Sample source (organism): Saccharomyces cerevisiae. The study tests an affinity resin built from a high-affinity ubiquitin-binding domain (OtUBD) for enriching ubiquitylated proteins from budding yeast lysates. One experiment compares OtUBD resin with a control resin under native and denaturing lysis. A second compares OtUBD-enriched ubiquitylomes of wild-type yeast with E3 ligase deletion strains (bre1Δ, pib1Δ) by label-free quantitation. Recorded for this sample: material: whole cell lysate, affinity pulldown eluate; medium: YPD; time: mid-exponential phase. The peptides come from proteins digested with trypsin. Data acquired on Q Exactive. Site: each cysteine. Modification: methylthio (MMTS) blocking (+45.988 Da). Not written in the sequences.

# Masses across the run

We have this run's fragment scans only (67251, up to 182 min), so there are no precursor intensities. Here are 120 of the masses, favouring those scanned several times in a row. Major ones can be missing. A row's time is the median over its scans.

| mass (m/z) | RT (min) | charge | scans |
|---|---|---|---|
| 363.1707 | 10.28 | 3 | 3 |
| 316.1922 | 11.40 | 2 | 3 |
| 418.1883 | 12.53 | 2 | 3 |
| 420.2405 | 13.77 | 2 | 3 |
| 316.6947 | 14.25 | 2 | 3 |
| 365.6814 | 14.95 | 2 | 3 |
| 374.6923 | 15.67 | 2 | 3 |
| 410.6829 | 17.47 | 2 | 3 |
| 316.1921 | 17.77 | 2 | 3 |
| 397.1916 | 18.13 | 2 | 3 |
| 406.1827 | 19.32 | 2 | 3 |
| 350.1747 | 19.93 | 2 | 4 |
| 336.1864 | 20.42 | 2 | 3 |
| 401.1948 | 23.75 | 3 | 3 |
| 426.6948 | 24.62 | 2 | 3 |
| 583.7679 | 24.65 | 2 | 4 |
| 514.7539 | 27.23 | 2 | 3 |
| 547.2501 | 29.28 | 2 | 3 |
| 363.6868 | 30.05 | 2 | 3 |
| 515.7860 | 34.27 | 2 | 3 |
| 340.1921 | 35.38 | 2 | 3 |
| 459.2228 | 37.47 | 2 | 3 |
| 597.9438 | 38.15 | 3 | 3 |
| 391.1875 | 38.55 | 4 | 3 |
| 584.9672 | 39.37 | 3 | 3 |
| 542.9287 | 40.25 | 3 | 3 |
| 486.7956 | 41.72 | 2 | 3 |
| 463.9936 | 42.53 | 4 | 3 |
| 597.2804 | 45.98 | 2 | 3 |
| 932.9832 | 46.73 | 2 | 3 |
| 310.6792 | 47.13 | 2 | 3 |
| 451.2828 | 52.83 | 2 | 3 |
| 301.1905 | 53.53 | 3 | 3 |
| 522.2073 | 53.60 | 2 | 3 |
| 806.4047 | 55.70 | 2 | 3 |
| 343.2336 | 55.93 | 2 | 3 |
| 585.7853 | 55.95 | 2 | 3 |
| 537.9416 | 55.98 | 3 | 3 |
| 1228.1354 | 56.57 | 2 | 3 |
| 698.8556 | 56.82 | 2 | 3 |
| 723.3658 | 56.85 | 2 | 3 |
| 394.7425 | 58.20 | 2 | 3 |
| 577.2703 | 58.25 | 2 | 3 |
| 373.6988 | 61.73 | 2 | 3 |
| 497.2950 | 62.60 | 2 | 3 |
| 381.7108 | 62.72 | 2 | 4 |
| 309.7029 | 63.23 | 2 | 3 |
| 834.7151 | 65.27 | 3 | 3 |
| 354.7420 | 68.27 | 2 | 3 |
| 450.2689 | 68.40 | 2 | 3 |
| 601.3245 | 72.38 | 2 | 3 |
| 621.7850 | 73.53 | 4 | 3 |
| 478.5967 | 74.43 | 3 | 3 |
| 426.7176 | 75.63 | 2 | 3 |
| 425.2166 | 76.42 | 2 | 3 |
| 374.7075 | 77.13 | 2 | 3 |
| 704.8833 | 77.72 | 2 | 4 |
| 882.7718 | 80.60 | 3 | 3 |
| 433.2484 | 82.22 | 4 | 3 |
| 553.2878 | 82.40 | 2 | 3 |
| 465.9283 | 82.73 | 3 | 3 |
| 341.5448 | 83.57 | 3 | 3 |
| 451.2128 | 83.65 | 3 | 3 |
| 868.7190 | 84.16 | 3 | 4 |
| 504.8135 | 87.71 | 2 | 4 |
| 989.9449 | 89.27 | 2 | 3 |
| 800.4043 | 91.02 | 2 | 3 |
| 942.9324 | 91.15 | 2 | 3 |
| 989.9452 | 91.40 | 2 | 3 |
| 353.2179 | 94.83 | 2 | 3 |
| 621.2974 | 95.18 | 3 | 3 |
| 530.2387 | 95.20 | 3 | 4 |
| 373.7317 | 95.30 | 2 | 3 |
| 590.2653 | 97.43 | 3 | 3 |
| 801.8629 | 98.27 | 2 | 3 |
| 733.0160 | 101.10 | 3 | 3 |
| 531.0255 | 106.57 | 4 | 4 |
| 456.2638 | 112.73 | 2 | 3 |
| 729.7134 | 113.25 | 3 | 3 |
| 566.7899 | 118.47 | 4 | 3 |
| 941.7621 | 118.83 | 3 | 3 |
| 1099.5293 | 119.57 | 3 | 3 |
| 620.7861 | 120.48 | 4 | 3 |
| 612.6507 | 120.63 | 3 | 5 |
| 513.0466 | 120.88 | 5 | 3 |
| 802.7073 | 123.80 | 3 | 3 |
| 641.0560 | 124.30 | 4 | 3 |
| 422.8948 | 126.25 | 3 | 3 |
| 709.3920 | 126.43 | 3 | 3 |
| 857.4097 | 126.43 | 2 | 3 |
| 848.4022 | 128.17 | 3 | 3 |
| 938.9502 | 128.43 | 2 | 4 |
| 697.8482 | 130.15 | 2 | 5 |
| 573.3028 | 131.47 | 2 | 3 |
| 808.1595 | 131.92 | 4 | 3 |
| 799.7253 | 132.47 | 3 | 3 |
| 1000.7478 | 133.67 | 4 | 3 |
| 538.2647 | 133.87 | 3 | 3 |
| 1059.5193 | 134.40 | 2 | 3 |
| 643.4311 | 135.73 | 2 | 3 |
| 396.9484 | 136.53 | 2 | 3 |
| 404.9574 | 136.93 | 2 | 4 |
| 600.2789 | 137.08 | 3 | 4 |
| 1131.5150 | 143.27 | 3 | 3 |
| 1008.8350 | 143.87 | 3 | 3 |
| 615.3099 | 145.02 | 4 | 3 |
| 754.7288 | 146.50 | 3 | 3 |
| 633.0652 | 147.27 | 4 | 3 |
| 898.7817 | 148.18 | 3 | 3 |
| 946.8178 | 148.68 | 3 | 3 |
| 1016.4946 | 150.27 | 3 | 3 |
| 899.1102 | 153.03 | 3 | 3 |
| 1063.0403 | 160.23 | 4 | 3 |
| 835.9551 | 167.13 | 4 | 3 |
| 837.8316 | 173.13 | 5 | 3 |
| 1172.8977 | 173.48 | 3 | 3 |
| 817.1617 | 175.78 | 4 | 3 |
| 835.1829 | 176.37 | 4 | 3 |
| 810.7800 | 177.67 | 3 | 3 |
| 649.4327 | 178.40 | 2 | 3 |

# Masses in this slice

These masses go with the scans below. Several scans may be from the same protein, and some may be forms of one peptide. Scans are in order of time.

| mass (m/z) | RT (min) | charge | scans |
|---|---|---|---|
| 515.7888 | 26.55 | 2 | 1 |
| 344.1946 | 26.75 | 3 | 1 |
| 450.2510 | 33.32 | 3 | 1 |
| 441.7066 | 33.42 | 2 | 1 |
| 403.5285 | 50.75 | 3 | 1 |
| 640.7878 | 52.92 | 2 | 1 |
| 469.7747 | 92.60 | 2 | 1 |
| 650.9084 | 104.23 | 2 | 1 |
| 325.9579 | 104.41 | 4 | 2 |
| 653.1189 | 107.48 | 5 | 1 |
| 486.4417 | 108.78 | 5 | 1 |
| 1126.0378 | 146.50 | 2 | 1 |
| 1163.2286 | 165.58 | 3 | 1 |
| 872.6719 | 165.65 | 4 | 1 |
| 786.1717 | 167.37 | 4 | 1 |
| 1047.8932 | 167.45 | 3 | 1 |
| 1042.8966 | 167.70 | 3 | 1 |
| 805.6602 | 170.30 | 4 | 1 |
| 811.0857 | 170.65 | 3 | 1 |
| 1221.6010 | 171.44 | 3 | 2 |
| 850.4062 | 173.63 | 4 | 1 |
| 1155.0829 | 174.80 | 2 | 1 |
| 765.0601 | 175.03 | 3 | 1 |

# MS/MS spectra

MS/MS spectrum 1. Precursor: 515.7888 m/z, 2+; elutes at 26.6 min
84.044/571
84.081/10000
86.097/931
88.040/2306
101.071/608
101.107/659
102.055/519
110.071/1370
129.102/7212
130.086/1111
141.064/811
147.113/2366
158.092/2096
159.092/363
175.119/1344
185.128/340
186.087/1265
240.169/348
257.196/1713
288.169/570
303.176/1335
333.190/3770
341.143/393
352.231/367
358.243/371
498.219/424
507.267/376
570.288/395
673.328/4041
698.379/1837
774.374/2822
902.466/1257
Best hit: KKTPAGDWK - 0.99
From: Fatty acid synthase subunit alpha (FAS2, P19097)
Interpreted peaks: imm. K-17 84.081 | y1-18 129.102 | y6 673.328 | y2 333.190 | y7 774.374 | y1 147.113 | imm. D 88.040 | b7 698.379 | b2 257.196 | y8 902.466 | y1-17 130.086 | a1 101.107 | PAGD internal 341.143 | p-17^2 507.267 | b3 358.243 | imm. W 159.092 | b2-17 240.169

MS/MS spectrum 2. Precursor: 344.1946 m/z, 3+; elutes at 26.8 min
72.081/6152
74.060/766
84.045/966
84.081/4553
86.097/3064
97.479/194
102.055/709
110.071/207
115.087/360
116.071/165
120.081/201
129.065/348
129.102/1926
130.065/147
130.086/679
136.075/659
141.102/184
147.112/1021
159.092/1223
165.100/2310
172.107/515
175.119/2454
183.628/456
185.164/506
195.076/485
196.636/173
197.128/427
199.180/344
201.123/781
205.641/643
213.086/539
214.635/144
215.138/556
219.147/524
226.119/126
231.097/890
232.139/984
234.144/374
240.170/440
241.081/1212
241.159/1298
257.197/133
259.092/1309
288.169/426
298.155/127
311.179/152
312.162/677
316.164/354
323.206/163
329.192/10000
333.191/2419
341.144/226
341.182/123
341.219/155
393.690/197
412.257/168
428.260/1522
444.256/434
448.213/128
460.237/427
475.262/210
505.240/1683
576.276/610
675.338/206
Same neutral mass as scan 1, at another charge and at about the same time. The peaks in common include that scan's b2, y1 and y2.
Best hit: KKTPAGDWK - 0.99
From: Fatty acid synthase subunit alpha (FAS2, P19097)
Interpreted peaks: imm. K-17 84.081 | y2 333.191 | b2^2 129.102 | y4 505.240 | imm. W 159.092 | y1 147.112 | y1^2 74.060 | y1-17 130.086 | y5 576.276 | b4-18^2 219.147 | b2-17 240.170 | y2-17 316.164 | b3-17 341.219 | b2 257.197 | y3 448.213 | b7-17^2 341.182

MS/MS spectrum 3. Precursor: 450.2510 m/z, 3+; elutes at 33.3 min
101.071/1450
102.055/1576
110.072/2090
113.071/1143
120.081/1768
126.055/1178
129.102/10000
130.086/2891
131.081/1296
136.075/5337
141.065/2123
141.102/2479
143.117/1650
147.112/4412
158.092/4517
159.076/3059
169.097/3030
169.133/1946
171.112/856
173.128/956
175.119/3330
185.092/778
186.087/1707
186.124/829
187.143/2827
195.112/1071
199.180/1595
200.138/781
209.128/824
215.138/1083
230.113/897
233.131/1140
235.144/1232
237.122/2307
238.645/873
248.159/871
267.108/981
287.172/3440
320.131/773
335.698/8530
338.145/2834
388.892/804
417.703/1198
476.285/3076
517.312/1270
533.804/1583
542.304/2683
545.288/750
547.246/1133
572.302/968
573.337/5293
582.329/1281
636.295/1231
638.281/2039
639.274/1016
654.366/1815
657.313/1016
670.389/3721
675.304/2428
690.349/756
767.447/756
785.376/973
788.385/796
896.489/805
Best hit: NAPAVELHGNAKK - 0.99
From: Fatty acid synthase subunit alpha (FAS2, P19097)
Interpreted peaks: y1-18 129.102 | a2 158.092 | y1 147.112 | y1-17 130.086 | imm. H 110.072 | y6 654.366 | b2 186.087 | y10^2 533.804 | imm. E 102.055 | y11^2 582.329 | y5 517.312 | y8 896.489 | y7 767.447

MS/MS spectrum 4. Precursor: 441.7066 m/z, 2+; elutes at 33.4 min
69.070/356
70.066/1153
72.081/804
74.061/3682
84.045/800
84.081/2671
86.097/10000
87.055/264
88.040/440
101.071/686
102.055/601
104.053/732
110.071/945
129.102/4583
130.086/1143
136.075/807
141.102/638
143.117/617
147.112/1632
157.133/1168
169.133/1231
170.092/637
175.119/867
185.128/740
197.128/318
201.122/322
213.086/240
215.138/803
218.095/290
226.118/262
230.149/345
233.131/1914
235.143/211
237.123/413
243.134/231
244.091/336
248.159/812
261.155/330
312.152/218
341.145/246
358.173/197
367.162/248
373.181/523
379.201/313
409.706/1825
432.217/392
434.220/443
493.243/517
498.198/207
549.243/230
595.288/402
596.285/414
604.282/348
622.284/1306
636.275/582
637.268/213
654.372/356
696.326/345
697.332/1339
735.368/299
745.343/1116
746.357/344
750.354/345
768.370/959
Best hit: M(ox)IENMTK - 0.99
From: Fatty acid synthase subunit alpha (FAS2, P19097)
Interpreted peaks: imm. L/I 86.097 | y1-18 129.102 | imm. T 74.061 | imm. K-17 84.081 | a2 233.131 | p-64^2 409.706 | y1 147.112 | y5 622.284 | y1-17 130.086 | y2 248.159 | imm. E-18 84.045 | imm. M 104.053 | imm. E 102.055 | y4 493.243 | y2-18 230.149 | b2-64 197.128 | y3 379.201 | y6 735.368 | imm. N 87.055

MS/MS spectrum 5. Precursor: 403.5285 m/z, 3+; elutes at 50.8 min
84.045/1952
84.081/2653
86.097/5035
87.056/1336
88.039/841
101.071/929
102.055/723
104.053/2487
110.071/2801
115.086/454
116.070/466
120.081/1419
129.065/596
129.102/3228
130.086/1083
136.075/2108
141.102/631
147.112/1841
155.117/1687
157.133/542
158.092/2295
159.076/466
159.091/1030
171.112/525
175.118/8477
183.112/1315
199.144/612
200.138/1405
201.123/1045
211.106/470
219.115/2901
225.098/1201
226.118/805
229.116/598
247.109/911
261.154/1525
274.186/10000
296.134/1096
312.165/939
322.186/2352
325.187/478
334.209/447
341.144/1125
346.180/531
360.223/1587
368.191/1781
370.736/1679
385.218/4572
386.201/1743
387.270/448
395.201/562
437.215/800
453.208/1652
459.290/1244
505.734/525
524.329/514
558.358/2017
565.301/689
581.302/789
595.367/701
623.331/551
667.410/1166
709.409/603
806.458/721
Best hit: TPAGDWKYDR - 0.90
From: Fatty acid synthase subunit alpha (FAS2, P19097)
Interpreted peaks: y1 175.118 | imm. K-17 84.081 | y1-17 158.092 | imm. Y 136.075 | y3 453.208 | imm. W 159.091 | imm. D 88.039 | y4 581.302 | a2 171.112 | y8^2 505.734
Likely interfering peptide: NLSSPNAHVIR, 3+, precursor 403.22. Ions: y3 387.270 | y4 524.329 | y5 595.367 | y6 709.409 | y7 806.458

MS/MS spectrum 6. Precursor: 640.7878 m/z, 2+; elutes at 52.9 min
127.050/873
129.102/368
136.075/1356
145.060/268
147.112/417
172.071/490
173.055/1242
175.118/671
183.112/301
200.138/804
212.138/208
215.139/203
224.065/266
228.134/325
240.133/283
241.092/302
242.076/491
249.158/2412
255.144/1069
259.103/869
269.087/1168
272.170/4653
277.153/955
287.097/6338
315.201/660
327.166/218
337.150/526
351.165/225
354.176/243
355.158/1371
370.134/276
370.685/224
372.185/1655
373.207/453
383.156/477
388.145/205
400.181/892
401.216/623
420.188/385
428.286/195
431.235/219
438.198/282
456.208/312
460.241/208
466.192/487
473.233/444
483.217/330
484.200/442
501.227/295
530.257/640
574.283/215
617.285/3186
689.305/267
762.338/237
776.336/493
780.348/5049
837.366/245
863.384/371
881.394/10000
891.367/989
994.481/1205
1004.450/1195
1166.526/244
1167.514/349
Best hit: N(deam)GNITYSEEPR - 0.60; alternatively NGN(deam)ITYSEEPR - 0.35
The site of the modification is ambiguous.
From: Fatty acid synthase subunit alpha (FAS2, P19097)
Interpreted peaks, assuming the first: y7 881.394 | b3 287.097 | y6 780.348 | y2 272.170 | y5 617.285 | a4 372.185 | imm. Y 136.075 | b2 173.055 | y8 994.481 | b3-18 269.087 | y2-17 255.144 | b4 400.181 | a3 259.103 | NI-28 internal 200.138 | y1 175.118 | y4 530.257 | y3 401.216 | GN internal 172.071 | b4-17 383.156 | a5 473.233 | b5-17 484.200 | y7-18 863.384 | b5-18 483.217 | NI internal 228.134 | b5 501.227 | a2 145.060 | y6-18 762.338 | IT internal 215.139

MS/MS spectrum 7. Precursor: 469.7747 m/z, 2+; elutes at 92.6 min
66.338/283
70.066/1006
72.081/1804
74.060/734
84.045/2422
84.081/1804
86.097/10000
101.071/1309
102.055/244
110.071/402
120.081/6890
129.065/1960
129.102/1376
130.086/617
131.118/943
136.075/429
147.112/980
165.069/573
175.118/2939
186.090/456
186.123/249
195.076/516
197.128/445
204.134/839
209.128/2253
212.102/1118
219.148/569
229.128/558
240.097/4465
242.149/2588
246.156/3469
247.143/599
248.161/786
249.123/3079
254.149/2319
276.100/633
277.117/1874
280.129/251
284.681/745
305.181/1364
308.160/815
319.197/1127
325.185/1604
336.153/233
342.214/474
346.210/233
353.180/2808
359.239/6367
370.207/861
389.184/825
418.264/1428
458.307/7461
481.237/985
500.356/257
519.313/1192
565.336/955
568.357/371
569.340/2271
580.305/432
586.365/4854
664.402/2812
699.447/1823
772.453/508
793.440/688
Best hit: (pyro)-QQLQVLAR - 0.99
From: Fatty acid synthase subunit alpha (FAS2, P19097)
Interpreted peaks: imm. L/I 86.097 | y4 458.307 | y3 359.239 | y5 586.365 | b2 240.097 | y2 246.156 | y1 175.118 | b3 353.180 | QL internal 242.149 | a1 84.045 | y5-17 569.340 | y6 699.447 | imm. V 72.081 | a3 325.185 | imm. Q 101.071 | a2 212.102 | b4 481.237 | QLQ internal 370.207 | y2-17 229.128 | y3-17 342.214 | b5 580.305 | b3-17 336.153

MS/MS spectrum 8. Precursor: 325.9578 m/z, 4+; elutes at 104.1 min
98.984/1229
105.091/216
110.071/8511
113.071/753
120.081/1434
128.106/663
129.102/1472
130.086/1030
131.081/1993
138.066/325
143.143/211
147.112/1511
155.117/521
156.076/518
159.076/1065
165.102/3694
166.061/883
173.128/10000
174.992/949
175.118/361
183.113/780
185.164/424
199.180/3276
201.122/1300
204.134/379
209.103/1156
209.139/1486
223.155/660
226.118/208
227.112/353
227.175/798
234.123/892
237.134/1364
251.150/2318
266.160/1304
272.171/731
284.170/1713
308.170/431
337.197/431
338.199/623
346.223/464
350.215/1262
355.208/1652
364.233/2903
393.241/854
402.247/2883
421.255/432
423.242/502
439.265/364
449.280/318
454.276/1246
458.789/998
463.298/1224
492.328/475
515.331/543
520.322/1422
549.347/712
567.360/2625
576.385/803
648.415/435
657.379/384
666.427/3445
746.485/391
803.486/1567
Best hit: ASLLLHVLVAHK - 0.99
From: Fatty acid synthase subunit alpha (FAS2, P19097)
Interpreted peaks: imm. H 110.071 | y6 666.427 | LLH internal 364.233 | y7^2 402.247 | y5 567.360 | a2 131.081 | y2 284.170 | y3 355.208 | y7 803.486 | y1 147.112 | y1-18 129.102 | y2-18 266.160 | LHV internal 350.215 | y4 454.276 | LLHV internal 463.298 | b2 159.076 | y1-17 130.086 | y8^2 458.789 | y9^2 515.331 | LVAH internal 421.255 | VAH internal 308.170 | y3-18 337.197

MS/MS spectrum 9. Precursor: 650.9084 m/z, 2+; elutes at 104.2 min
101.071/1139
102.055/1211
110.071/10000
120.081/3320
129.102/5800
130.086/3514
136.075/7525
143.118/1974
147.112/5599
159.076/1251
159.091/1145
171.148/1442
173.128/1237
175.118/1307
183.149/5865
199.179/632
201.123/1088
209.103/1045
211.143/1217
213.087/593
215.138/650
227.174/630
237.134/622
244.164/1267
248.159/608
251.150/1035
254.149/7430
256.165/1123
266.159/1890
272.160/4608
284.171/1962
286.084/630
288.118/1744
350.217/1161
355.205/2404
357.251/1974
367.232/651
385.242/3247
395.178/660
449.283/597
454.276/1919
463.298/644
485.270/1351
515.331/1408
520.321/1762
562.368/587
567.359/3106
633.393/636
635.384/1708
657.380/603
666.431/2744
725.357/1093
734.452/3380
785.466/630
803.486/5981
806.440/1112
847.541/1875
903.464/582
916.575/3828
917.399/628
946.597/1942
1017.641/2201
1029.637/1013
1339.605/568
The same neutral mass as scan 8, in a different charge state and at about the same time. Recurring here: that scan's y1, y2, y3, y4, y5, y6, y7 and y9^2.
Best hit: ASLLLHVLVAHK - 0.99
From: Fatty acid synthase subunit alpha (FAS2, P19097)
Interpreted peaks: imm. H 110.071 | b3-18 254.149 | y7 803.486 | y1-18 129.102 | y1 147.112 | b3 272.160 | y8 916.575 | y1-17 130.086 | b7 734.452 | b4 385.242 | y5 567.359 | y6 666.431 | y3 355.205 | b10 1017.641 | a4 357.251 | y2 284.171 | b9 946.597 | y4 454.276 | y2-18 266.159 | b8 847.541 | b6 635.384 | y9^2 515.331 | a3 244.164 | b2 159.076 | SL-28 internal 173.128 | LHV internal 350.217 | SL internal 201.123 | AH internal 209.103 | LH internal 251.150 | b4-18 367.232 | LLHV internal 463.298 | LL-28 internal 199.179 | LL internal 227.174 | HV internal 237.134 | HVLV internal 449.283

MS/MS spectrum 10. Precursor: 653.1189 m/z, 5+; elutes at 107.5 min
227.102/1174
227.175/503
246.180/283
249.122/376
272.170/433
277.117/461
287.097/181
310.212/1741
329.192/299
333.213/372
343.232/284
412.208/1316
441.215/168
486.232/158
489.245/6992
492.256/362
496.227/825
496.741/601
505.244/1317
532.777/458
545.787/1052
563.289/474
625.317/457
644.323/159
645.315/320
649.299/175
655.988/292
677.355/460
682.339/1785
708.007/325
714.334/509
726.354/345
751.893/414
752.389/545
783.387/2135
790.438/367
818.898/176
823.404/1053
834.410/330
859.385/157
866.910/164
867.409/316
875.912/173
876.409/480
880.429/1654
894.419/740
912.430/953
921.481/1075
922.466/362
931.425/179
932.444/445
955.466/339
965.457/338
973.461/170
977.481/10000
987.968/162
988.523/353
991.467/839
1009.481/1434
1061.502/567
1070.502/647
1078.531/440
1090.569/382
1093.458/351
Best hit: ETAEQFKHQHGDKVDIFEIPETGEYSVK - 0.90
From: Fatty acid synthase subunit alpha (FAS2, P19097)
Interpreted peaks: y7 783.387 | y6 682.339 | y9 1009.481 | y9^2 505.244 | y8 912.430 | y9-18 991.467 | y8-18 894.419 | b18^2 1070.502 | b18-18^2 1061.502 | y5 625.317 | b16^2 932.444 | y3 333.213 | b15-18^2 13C 867.409 | y2 246.180 | b15^2 875.912 | b15-18^2 866.910 | b8^2 486.232

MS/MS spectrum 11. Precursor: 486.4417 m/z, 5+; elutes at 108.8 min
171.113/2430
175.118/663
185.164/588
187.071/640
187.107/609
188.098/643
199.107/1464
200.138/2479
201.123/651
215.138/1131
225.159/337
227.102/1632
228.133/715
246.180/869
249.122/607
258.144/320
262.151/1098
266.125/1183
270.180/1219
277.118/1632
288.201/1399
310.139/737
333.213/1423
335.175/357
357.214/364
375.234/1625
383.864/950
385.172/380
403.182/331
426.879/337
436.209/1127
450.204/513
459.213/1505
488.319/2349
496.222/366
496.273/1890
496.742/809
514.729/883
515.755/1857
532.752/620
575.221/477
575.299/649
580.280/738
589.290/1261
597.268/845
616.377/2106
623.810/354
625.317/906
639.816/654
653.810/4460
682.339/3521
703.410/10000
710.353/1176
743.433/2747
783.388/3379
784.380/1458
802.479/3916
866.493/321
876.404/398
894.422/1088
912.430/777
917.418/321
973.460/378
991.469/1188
Compared with scan 10, the neutral mass is about 833.39 Da lighter. Recurring here: that scan's y2, y3, y5, y6, y7 and y8. Moved by the same mass, divided by the ion's charge: scan 10's b15^2 to 459.213 (b8^2 here), b16^2 to 515.755 (b9^2 here), b18^2 to 653.810 (b11^2 here).
Best hit: HQHGDKVDIFEIPETGEYSVK - 0.99
From: Fatty acid synthase subunit alpha (FAS2, P19097)
Interpreted peaks: b11^2 653.810 | y6 682.339 | y7 783.388 | y4 496.273 | b9^2 515.755 | b8^2 459.213 | b7-18 784.380 | y3 333.213 | b10^2 589.290 | y9-18 991.469 | b2 266.125 | b12^2 710.353 | b11^3 436.209 | y8-18 894.422 | y5 625.317 | y2 246.180 | y8 912.430 | b10-18^2 580.280 | b8-18^2 450.204 | b3-18 385.172 | b3 403.182 | b8 917.418

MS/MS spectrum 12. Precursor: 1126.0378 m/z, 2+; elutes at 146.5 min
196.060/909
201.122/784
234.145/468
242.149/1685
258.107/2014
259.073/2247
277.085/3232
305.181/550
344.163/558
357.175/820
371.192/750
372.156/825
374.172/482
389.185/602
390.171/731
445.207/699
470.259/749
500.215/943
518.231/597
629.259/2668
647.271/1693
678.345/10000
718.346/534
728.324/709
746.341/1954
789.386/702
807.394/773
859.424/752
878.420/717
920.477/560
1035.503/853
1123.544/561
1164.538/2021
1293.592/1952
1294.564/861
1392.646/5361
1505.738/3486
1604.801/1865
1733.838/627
Best hit: EM(ox)IQEVIVEEDLEPFEASK - 0.99
From: Fatty acid synthase subunit alpha (FAS2, P19097)
Interpreted peaks: y6 678.345 | y12 1392.646 | y13 1505.738 | b2 277.085 | b5-18 629.259 | b2-18 259.073 | y10 1164.538 | QE internal 258.107 | b6 746.341 | y11 1293.592 | y14 1604.801 | b5 647.271 | IQ internal 242.149 | b4-18 500.215 | y9 1035.503 | b3-18 372.156 | QEV internal 357.175 | y7 807.394 | b7 859.424 | IQE internal 371.192 | IQEV internal 470.259 | b3 390.171 | b6-18 728.324 | y7-18 789.386 | PFEA internal 445.207 | y15 1733.838 | M(ox)IQ internal 389.185 | b4 518.231 | y8 920.477 | y3 305.181 | a6 718.346 | EPF internal 374.172 | y2 234.145

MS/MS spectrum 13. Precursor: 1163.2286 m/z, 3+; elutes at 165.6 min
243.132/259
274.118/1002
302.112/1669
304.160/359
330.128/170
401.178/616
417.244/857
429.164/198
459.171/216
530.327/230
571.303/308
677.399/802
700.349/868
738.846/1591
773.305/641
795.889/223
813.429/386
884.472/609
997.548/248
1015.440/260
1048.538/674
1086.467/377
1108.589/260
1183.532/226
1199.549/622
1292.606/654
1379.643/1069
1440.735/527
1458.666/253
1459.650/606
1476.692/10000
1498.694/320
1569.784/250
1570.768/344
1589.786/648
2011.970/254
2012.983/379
Best hit: DWVENELEALKLEAEEIPSEDQNEFLLER - 0.99
From: Fatty acid synthase subunit alpha (FAS2, P19097)
Interpreted peaks: y12 1476.692 | b2 302.112 | y12^2 738.846 | y11 1379.643 | a2 274.118 | y3 417.244 | y5 677.399 | y8 1048.538 | y10 1292.606 | y13 1589.786 | b6 773.305 | b10 1199.549 | b3 401.178 | y12-17 1459.650 | b12 1440.735 | b17 13C 2012.983 | b9 1086.467 | y2 304.160 | b8 1015.440 | EL internal 243.132 | b17 2011.970 | y12-18 1458.666 | b13 1569.784 | y4 530.327 | EAEE internal 459.171 | EAE internal 330.128

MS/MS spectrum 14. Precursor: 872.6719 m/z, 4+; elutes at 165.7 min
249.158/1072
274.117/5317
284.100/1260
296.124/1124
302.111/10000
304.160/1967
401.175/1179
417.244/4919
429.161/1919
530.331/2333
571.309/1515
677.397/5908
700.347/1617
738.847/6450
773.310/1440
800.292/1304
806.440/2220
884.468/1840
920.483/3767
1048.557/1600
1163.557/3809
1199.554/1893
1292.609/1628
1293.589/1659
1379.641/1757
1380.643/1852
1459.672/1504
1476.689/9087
The same neutral mass as scan 13, in a different charge state and at about the same time. Shared peaks include that scan's y2, y3, y4, y5, y10, y11, y12 and y12^2.
Best hit: DWVENELEALKLEAEEIPSEDQNEFLLER - 0.99
From: Fatty acid synthase subunit alpha (FAS2, P19097)
Interpreted peaks: b2 302.111 | y12 1476.689 | y12^2 738.847 | y5 677.397 | a2 274.117 | y3 417.244 | y9 1163.557 | y7 920.483 | y4 530.331 | y6 806.440 | y2 304.160 | PSED internal 429.161 | b10 1199.554 | y11 13C 1380.643 | y11 1379.641 | y10 1292.609 | y12-17 1459.672 | b6 773.310 | b2-18 284.100 | b3 401.175

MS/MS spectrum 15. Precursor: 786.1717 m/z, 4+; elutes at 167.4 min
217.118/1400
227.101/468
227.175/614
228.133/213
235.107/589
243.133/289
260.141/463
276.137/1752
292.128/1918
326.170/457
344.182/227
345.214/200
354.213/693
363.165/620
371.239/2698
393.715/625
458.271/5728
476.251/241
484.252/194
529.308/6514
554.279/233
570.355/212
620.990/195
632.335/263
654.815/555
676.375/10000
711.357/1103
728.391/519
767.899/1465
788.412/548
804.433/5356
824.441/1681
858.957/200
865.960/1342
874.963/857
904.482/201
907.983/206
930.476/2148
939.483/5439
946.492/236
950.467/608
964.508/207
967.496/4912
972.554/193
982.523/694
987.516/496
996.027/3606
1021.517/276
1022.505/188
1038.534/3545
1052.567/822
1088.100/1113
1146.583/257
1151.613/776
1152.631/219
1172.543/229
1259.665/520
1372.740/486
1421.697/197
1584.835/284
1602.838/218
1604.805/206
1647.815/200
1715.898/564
Best hit: M(ox)KPEVEQELAHILLTELLAYQFASPVR - 0.99
From: Fatty acid synthase subunit alpha (FAS2, P19097)
Interpreted peaks: y6 676.375 | y5 529.308 | y4 458.271 | b16^2 939.483 | y7 804.433 | y8 967.496 | b17^2 996.027 | y9 1038.534 | y3 371.239 | b16-18^2 930.476 | YQ internal 292.128 | b2 276.137 | b14^2 824.441 | b13^2 767.899 | b15-18^2 865.960 | b12^2 711.357 | b15^2 874.963 | b18^2 1052.567 | y10 1151.613 | y3-17 354.213 | y7-18^2 393.715 | AYQ internal 363.165 | IL internal 227.175 | y8-17 950.467 | AY internal 235.107 | b11^2 654.815 | b17-17^2 987.516 | PE internal 227.101 | PEV internal 326.170 | EL internal 243.133 | LAYQ internal 476.251 | LTE internal 344.182 | b12 1421.697 | y8^2 484.252

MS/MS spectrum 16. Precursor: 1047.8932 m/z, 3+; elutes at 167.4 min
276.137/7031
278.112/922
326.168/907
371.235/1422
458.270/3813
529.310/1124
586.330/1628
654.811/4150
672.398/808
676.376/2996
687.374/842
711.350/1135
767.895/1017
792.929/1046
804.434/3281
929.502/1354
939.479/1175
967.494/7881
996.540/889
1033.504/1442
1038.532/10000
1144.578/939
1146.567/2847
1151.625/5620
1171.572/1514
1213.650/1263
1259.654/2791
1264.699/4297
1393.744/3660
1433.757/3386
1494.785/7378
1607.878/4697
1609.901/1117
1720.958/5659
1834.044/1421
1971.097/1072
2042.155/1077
The same neutral mass as scan 15, in a different charge state and at about the same time. The peaks in common include that scan's y3, y4, y5, y6, y7, y8, y9 and y10.
Best hit: M(ox)KPEVEQELAHILLTELLAYQFASPVR - 0.99
From: Fatty acid synthase subunit alpha (FAS2, P19097)
Interpreted peaks: y9 1038.532 | y8 967.494 | y13 1494.785 | b2 276.137 | y15 1720.958 | y10 1151.625 | y14 1607.878 | y11 1264.699 | b11^2 654.811 | y4 458.270 | y12 1393.744 | y25^2 1433.757 | y7 804.434 | y6 676.376 | b10 1171.572 | y3 371.235 | y16 1834.044 | b16^2 939.479 | b12^2 711.350 | y5 529.310 | y18 2042.155 | y17 1971.097 | b13^2 767.895 | PEV internal 326.168

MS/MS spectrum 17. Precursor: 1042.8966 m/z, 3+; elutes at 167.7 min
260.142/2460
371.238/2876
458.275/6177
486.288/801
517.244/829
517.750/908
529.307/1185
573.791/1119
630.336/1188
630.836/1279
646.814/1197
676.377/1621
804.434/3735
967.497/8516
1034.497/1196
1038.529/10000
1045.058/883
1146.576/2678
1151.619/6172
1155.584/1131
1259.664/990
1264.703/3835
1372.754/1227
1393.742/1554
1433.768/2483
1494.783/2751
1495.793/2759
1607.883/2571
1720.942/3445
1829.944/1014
Best hit: MKPEVEQELAHILLTELLAYQFASPVR isolated at M+1 - 0.99
From: Fatty acid synthase subunit alpha (FAS2, P19097)
Interpreted peaks: y9 1038.529 | y8 967.497 | y4 458.275 | y10 1151.619 | y11 1264.703 | y7 804.434 | y15 1720.942 | y3 371.238 | y13 13C 1495.793 | y13 1494.783 | y14 1607.883 | y25^2 1433.768 | b2 260.142 | y6 676.377 | y12 1393.742 | b11^2 646.814 | y5 529.307 | b10 1155.584

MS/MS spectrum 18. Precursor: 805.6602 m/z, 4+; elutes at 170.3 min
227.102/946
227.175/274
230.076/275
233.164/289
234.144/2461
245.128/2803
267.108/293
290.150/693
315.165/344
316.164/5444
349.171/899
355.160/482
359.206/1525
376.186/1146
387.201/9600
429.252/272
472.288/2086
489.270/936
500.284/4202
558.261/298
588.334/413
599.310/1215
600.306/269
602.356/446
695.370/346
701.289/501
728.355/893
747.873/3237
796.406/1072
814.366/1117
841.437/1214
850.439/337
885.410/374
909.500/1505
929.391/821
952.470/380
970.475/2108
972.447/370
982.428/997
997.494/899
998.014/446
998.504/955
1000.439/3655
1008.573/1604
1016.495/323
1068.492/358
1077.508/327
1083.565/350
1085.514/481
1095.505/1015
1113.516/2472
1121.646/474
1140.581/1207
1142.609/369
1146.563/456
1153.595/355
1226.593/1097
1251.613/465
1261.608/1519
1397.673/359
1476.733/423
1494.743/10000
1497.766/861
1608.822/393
Best hit: N(deam)GGLGWDLDAIIPFAAIPEQGIELEHIDSK - 0.98
From: Fatty acid synthase subunit alpha (FAS2, P19097)
Interpreted peaks: y13 1494.743 | PFAA internal 387.201 | PFA internal 316.164 | PFAAI internal 500.284 | b10 1000.439 | y13^2 747.873 | PF internal 245.128 | b11 1113.516 | y2 234.144 | y8 970.475 | y5 599.310 | y7 841.437 | y10 1140.581 | b8 814.366 | b12 1226.593 | b11-18 1095.505 | b10-18 982.428 | PE internal 227.102 | y3 349.171 | y6 728.355 | b9 929.391 | FAA internal 290.150 | b7 701.289 | PEQ internal 355.160 | y11-17 1251.613 | y13-18 1476.733 | y8-18 952.470 | y12 1397.673 | y9 1083.565 | EH internal 267.108 | b3 230.076 | II internal 227.175

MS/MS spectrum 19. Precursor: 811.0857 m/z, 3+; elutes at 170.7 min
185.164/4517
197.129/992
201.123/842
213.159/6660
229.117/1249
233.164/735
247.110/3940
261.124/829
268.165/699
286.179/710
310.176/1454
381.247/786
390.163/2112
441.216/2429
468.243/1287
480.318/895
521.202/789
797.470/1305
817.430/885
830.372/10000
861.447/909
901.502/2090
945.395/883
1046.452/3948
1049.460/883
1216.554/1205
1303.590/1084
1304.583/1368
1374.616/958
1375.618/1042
Best hit: VLVSVVEAFIASGITDPYEMYK - 0.90
From: Fatty acid synthase subunit alpha (FAS2, P19097)
Interpreted peaks: y6 830.372 | b2 213.159 | a2 185.164 | y8 1046.452 | y3 441.216 | PYE internal 390.163 | y2 310.176 | y11 13C 1304.583 | b8 797.470 | VE internal 229.117 | y10 1216.554 | y11 1303.590 | y12 13C 1375.618 | y12 1374.616 | b5-18 480.318 | y7 945.395 | VE-28 internal 201.123 | PY internal 261.124 | PYEM internal 521.202 | b4-18 381.247

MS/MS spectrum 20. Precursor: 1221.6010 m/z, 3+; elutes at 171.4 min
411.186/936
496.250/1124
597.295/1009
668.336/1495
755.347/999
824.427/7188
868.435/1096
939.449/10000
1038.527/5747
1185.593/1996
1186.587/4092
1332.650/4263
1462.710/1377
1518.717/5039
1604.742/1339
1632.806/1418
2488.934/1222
Best hit: EKDTVAELQAQLDYLNAELGEFFVN(deam)GVATSFSR - 0.90
From: Fatty acid synthase subunit alpha (FAS2, P19097)
Interpreted peaks: y9 939.449 | y8 824.427 | y10 1038.527 | y14 1518.717 | y12 1332.650 | y11 1185.593 | y6 668.336 | y4 496.250 | b8-18 868.435 | y5 597.295 | b7-18 755.347

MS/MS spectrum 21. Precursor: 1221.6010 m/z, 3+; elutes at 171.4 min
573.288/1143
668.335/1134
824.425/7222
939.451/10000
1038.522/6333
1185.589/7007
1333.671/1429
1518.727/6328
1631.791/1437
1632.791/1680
Same precursor as scan 20 and at about the same time. The peaks in common include that scan's y6, y8, y9, y10, y11 and y14.
Best hit: EKDTVAELQAQLDYLNAELGEFFVN(deam)GVATSFSR - 0.90
From: Fatty acid synthase subunit alpha (FAS2, P19097)
Interpreted peaks: y9 939.451 | y8 824.425 | y11 1185.589 | y10 1038.522 | y14 1518.727 | y15 13C 1632.791 | y15 1631.791 | b5 573.288 | y6 668.335

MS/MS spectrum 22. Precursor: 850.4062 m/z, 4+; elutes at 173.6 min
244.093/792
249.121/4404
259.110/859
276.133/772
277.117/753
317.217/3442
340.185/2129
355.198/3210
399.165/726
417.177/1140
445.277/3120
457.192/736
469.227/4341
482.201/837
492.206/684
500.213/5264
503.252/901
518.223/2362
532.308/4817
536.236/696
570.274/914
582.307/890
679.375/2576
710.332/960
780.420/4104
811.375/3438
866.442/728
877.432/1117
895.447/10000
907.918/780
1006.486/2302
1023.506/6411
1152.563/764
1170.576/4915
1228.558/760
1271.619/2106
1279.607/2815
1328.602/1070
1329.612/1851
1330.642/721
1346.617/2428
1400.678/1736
Best hit: EFGTTPEKPEETPLEELAETFQDTFSGALGK - 0.90
From: Fatty acid synthase subunit alpha (FAS2, P19097)
Interpreted peaks: y9 895.447 | y10 1023.506 | y11 1170.576 | y6 532.308 | a2 249.121 | PLEE internal 469.227 | y8 780.420 | y3 317.217 | PEK internal 355.198 | y5 445.277 | y7 679.375 | b12 1346.617 | b5-18 518.223 | y10-17 1006.486 | PLE internal 340.185 | y12 1271.619 | y13 1400.678 | b4-18 417.177 | y9-18 877.432 | b12-18 1328.602 | PEKPEE internal 710.332 | y10-18^2 503.252 | PLEEL internal 582.307 | b2-18 259.110 | QD internal 244.093 | b16^2 907.918 | FQ internal 276.133 | y11-18 1152.563 | b2 277.117 | PEET internal 457.192 | b5 536.236 | TFQD internal 492.206

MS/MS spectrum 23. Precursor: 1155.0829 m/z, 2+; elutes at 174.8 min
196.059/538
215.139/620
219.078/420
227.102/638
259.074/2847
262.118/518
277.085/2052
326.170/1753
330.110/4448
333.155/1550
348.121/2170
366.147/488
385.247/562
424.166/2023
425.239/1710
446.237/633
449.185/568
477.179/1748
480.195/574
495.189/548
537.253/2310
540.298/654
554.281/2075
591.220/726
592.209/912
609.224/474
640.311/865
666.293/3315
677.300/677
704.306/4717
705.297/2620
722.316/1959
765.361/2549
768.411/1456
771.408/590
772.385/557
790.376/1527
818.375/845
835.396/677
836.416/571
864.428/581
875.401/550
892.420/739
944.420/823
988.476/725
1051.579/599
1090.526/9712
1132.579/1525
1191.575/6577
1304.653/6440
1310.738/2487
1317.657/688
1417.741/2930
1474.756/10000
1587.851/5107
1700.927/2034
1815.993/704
Best hit: EM(ox)AFNLLGLLTPEVVELCQK - 0.99
From: Fatty acid synthase subunit alpha (FAS2, P19097)
Interpreted peaks: y13 1474.756 | y9 1090.526 | y10 1191.575 | y11 1304.653 | y14 1587.851 | b6-18 704.306 | b3-18 330.110 | y5 666.293 | y12 1417.741 | b2-18 259.074 | b6-17 705.297 | y6 765.361 | y4 537.253 | b3 348.121 | PEVVE internal 554.281 | b2 277.085 | y15 1700.927 | y3 424.166 | b6 722.316 | PEV internal 326.170 | b4-18 477.179 | PEVV internal 425.239 | AFN internal 333.155 | b5-17 592.209 | b7-17 818.375 | b8 892.420 | b5-18 591.220 | b9-17 988.476 | b7 835.396 | PE internal 227.102 | AFNL internal 446.237 | LT internal 215.139 | y7 864.428 | GLLT internal 385.247 | b8-17 875.401 | b4 495.189 | FN internal 262.118 | M(ox)AF internal 366.147 | b5 609.224 | M(ox)A internal 219.078

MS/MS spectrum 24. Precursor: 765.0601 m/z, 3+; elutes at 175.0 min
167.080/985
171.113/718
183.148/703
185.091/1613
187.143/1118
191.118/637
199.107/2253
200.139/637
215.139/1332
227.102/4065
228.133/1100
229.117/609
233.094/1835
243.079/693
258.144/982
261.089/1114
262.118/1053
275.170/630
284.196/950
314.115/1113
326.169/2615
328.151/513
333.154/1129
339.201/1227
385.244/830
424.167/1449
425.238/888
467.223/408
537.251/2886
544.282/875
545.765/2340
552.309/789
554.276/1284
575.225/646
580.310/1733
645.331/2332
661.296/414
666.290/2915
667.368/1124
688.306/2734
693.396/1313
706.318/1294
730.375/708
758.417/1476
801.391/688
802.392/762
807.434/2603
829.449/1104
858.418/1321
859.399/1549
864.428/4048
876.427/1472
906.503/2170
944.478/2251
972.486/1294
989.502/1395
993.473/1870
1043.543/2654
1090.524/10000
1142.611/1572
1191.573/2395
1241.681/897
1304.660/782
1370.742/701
Against scan 23, the neutral mass is about 15.99 Da lighter. Recurring here: scan 23's y3, y4, y5, y7, y9, y10 and y11. Shifted by that mass: that scan's b2 to 261.089, b6 to 706.318, b8 to 876.427.
Best hit: EMAFNLLGLLTPEVVELCQK - 0.99
From: Fatty acid synthase subunit alpha (FAS2, P19097)
Interpreted peaks: y9 1090.524 | PE internal 227.102 | y7 864.428 | y5 666.290 | y4 537.251 | b6-18 688.306 | PEV internal 326.169 | y10 1191.573 | y9^2 545.765 | TP internal 199.107 | y8 993.473 | a2 233.094 | b8-17 859.399 | b8 876.427 | y3 424.167 | b9 989.502 | LT internal 215.139 | b8-18 858.418 | b6 706.318 | b9-17 972.486 | PEVVE internal 554.276 | AFN internal 333.154 | PEVVEL internal 667.368 | LT-28 internal 187.143 | b2 261.089 | b3-18 314.115 | NL internal 228.133 | FN internal 262.118 | y2-17 258.144 | LLG internal 284.196 | PEVV internal 425.238 | GLLT internal 385.244 | y11 1304.660 | LG internal 171.113 | b2-18 243.079 | b7-18 801.391 | b5-18 575.225 | NL-28 internal 200.139 | y2 275.170 | EV internal 229.117 | TPE internal 328.151

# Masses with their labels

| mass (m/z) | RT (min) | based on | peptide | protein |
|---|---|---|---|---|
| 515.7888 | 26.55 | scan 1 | KKTPAGDWK | FAS2 |
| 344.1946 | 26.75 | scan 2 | KKTPAGDWK | FAS2 |
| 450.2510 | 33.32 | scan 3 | NAPAVELHGNAKK | FAS2 |
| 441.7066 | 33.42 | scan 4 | M(ox)IENMTK | FAS2 |
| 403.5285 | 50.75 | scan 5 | TPAGDWKYDR | FAS2 |
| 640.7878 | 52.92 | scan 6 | N(deam)GNITYSEEPR (site uncertain) | FAS2 |
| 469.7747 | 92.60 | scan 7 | (pyro)-QQLQVLAR | FAS2 |
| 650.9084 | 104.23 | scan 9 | ASLLLHVLVAHK | FAS2 |
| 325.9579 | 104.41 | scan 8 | ASLLLHVLVAHK | FAS2 |
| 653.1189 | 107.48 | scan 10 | ETAEQFKHQHGDKVDIFEIPETGEYSVK | FAS2 |
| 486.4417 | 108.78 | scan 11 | HQHGDKVDIFEIPETGEYSVK | FAS2 |
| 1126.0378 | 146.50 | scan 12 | EM(ox)IQEVIVEEDLEPFEASK | FAS2 |
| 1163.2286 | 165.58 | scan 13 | DWVENELEALKLEAEEIPSEDQNEFLLER | FAS2 |
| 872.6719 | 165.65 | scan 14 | DWVENELEALKLEAEEIPSEDQNEFLLER | FAS2 |
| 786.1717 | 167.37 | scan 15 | M(ox)KPEVEQELAHILLTELLAYQFASPVR | FAS2 |
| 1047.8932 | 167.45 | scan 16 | M(ox)KPEVEQELAHILLTELLAYQFASPVR | FAS2 |
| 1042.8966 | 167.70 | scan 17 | MKPEVEQELAHILLTELLAYQFASPVR isolated at M+1 | FAS2 |
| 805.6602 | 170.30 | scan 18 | N(deam)GGLGWDLDAIIPFAAIPEQGIELEHIDSK | FAS2 |
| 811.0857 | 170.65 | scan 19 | VLVSVVEAFIASGITDPYEMYK | FAS2 |
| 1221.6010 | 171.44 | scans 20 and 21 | EKDTVAELQAQLDYLNAELGEFFVN(deam)GVATSFSR | FAS2 |
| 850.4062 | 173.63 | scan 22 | EFGTTPEKPEETPLEELAETFQDTFSGALGK | FAS2 |
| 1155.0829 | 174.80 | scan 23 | EM(ox)AFNLLGLLTPEVVELCQK | FAS2 |
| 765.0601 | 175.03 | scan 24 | EMAFNLLGLLTPEVVELCQK | FAS2 |

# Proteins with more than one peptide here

- Scans 1, 2, 3, 4, 5, 6, 7, 8, 9, 10, 11, 12, 13, 14, 15, 16, 17, 18, 19, 20, 21, 22, 23 and 24: 17 peptides of Fatty acid synthase subunit alpha (FAS2, P19097). These scans cover residues 1-27, 147-158, 193-223, 341-348, 364-396, 506-516, 642-653, 758-787, 900-919, 1120-1166, 1215-1236, 1461-1489, 1755-1761 and 1845-1857 of its 1887 residues.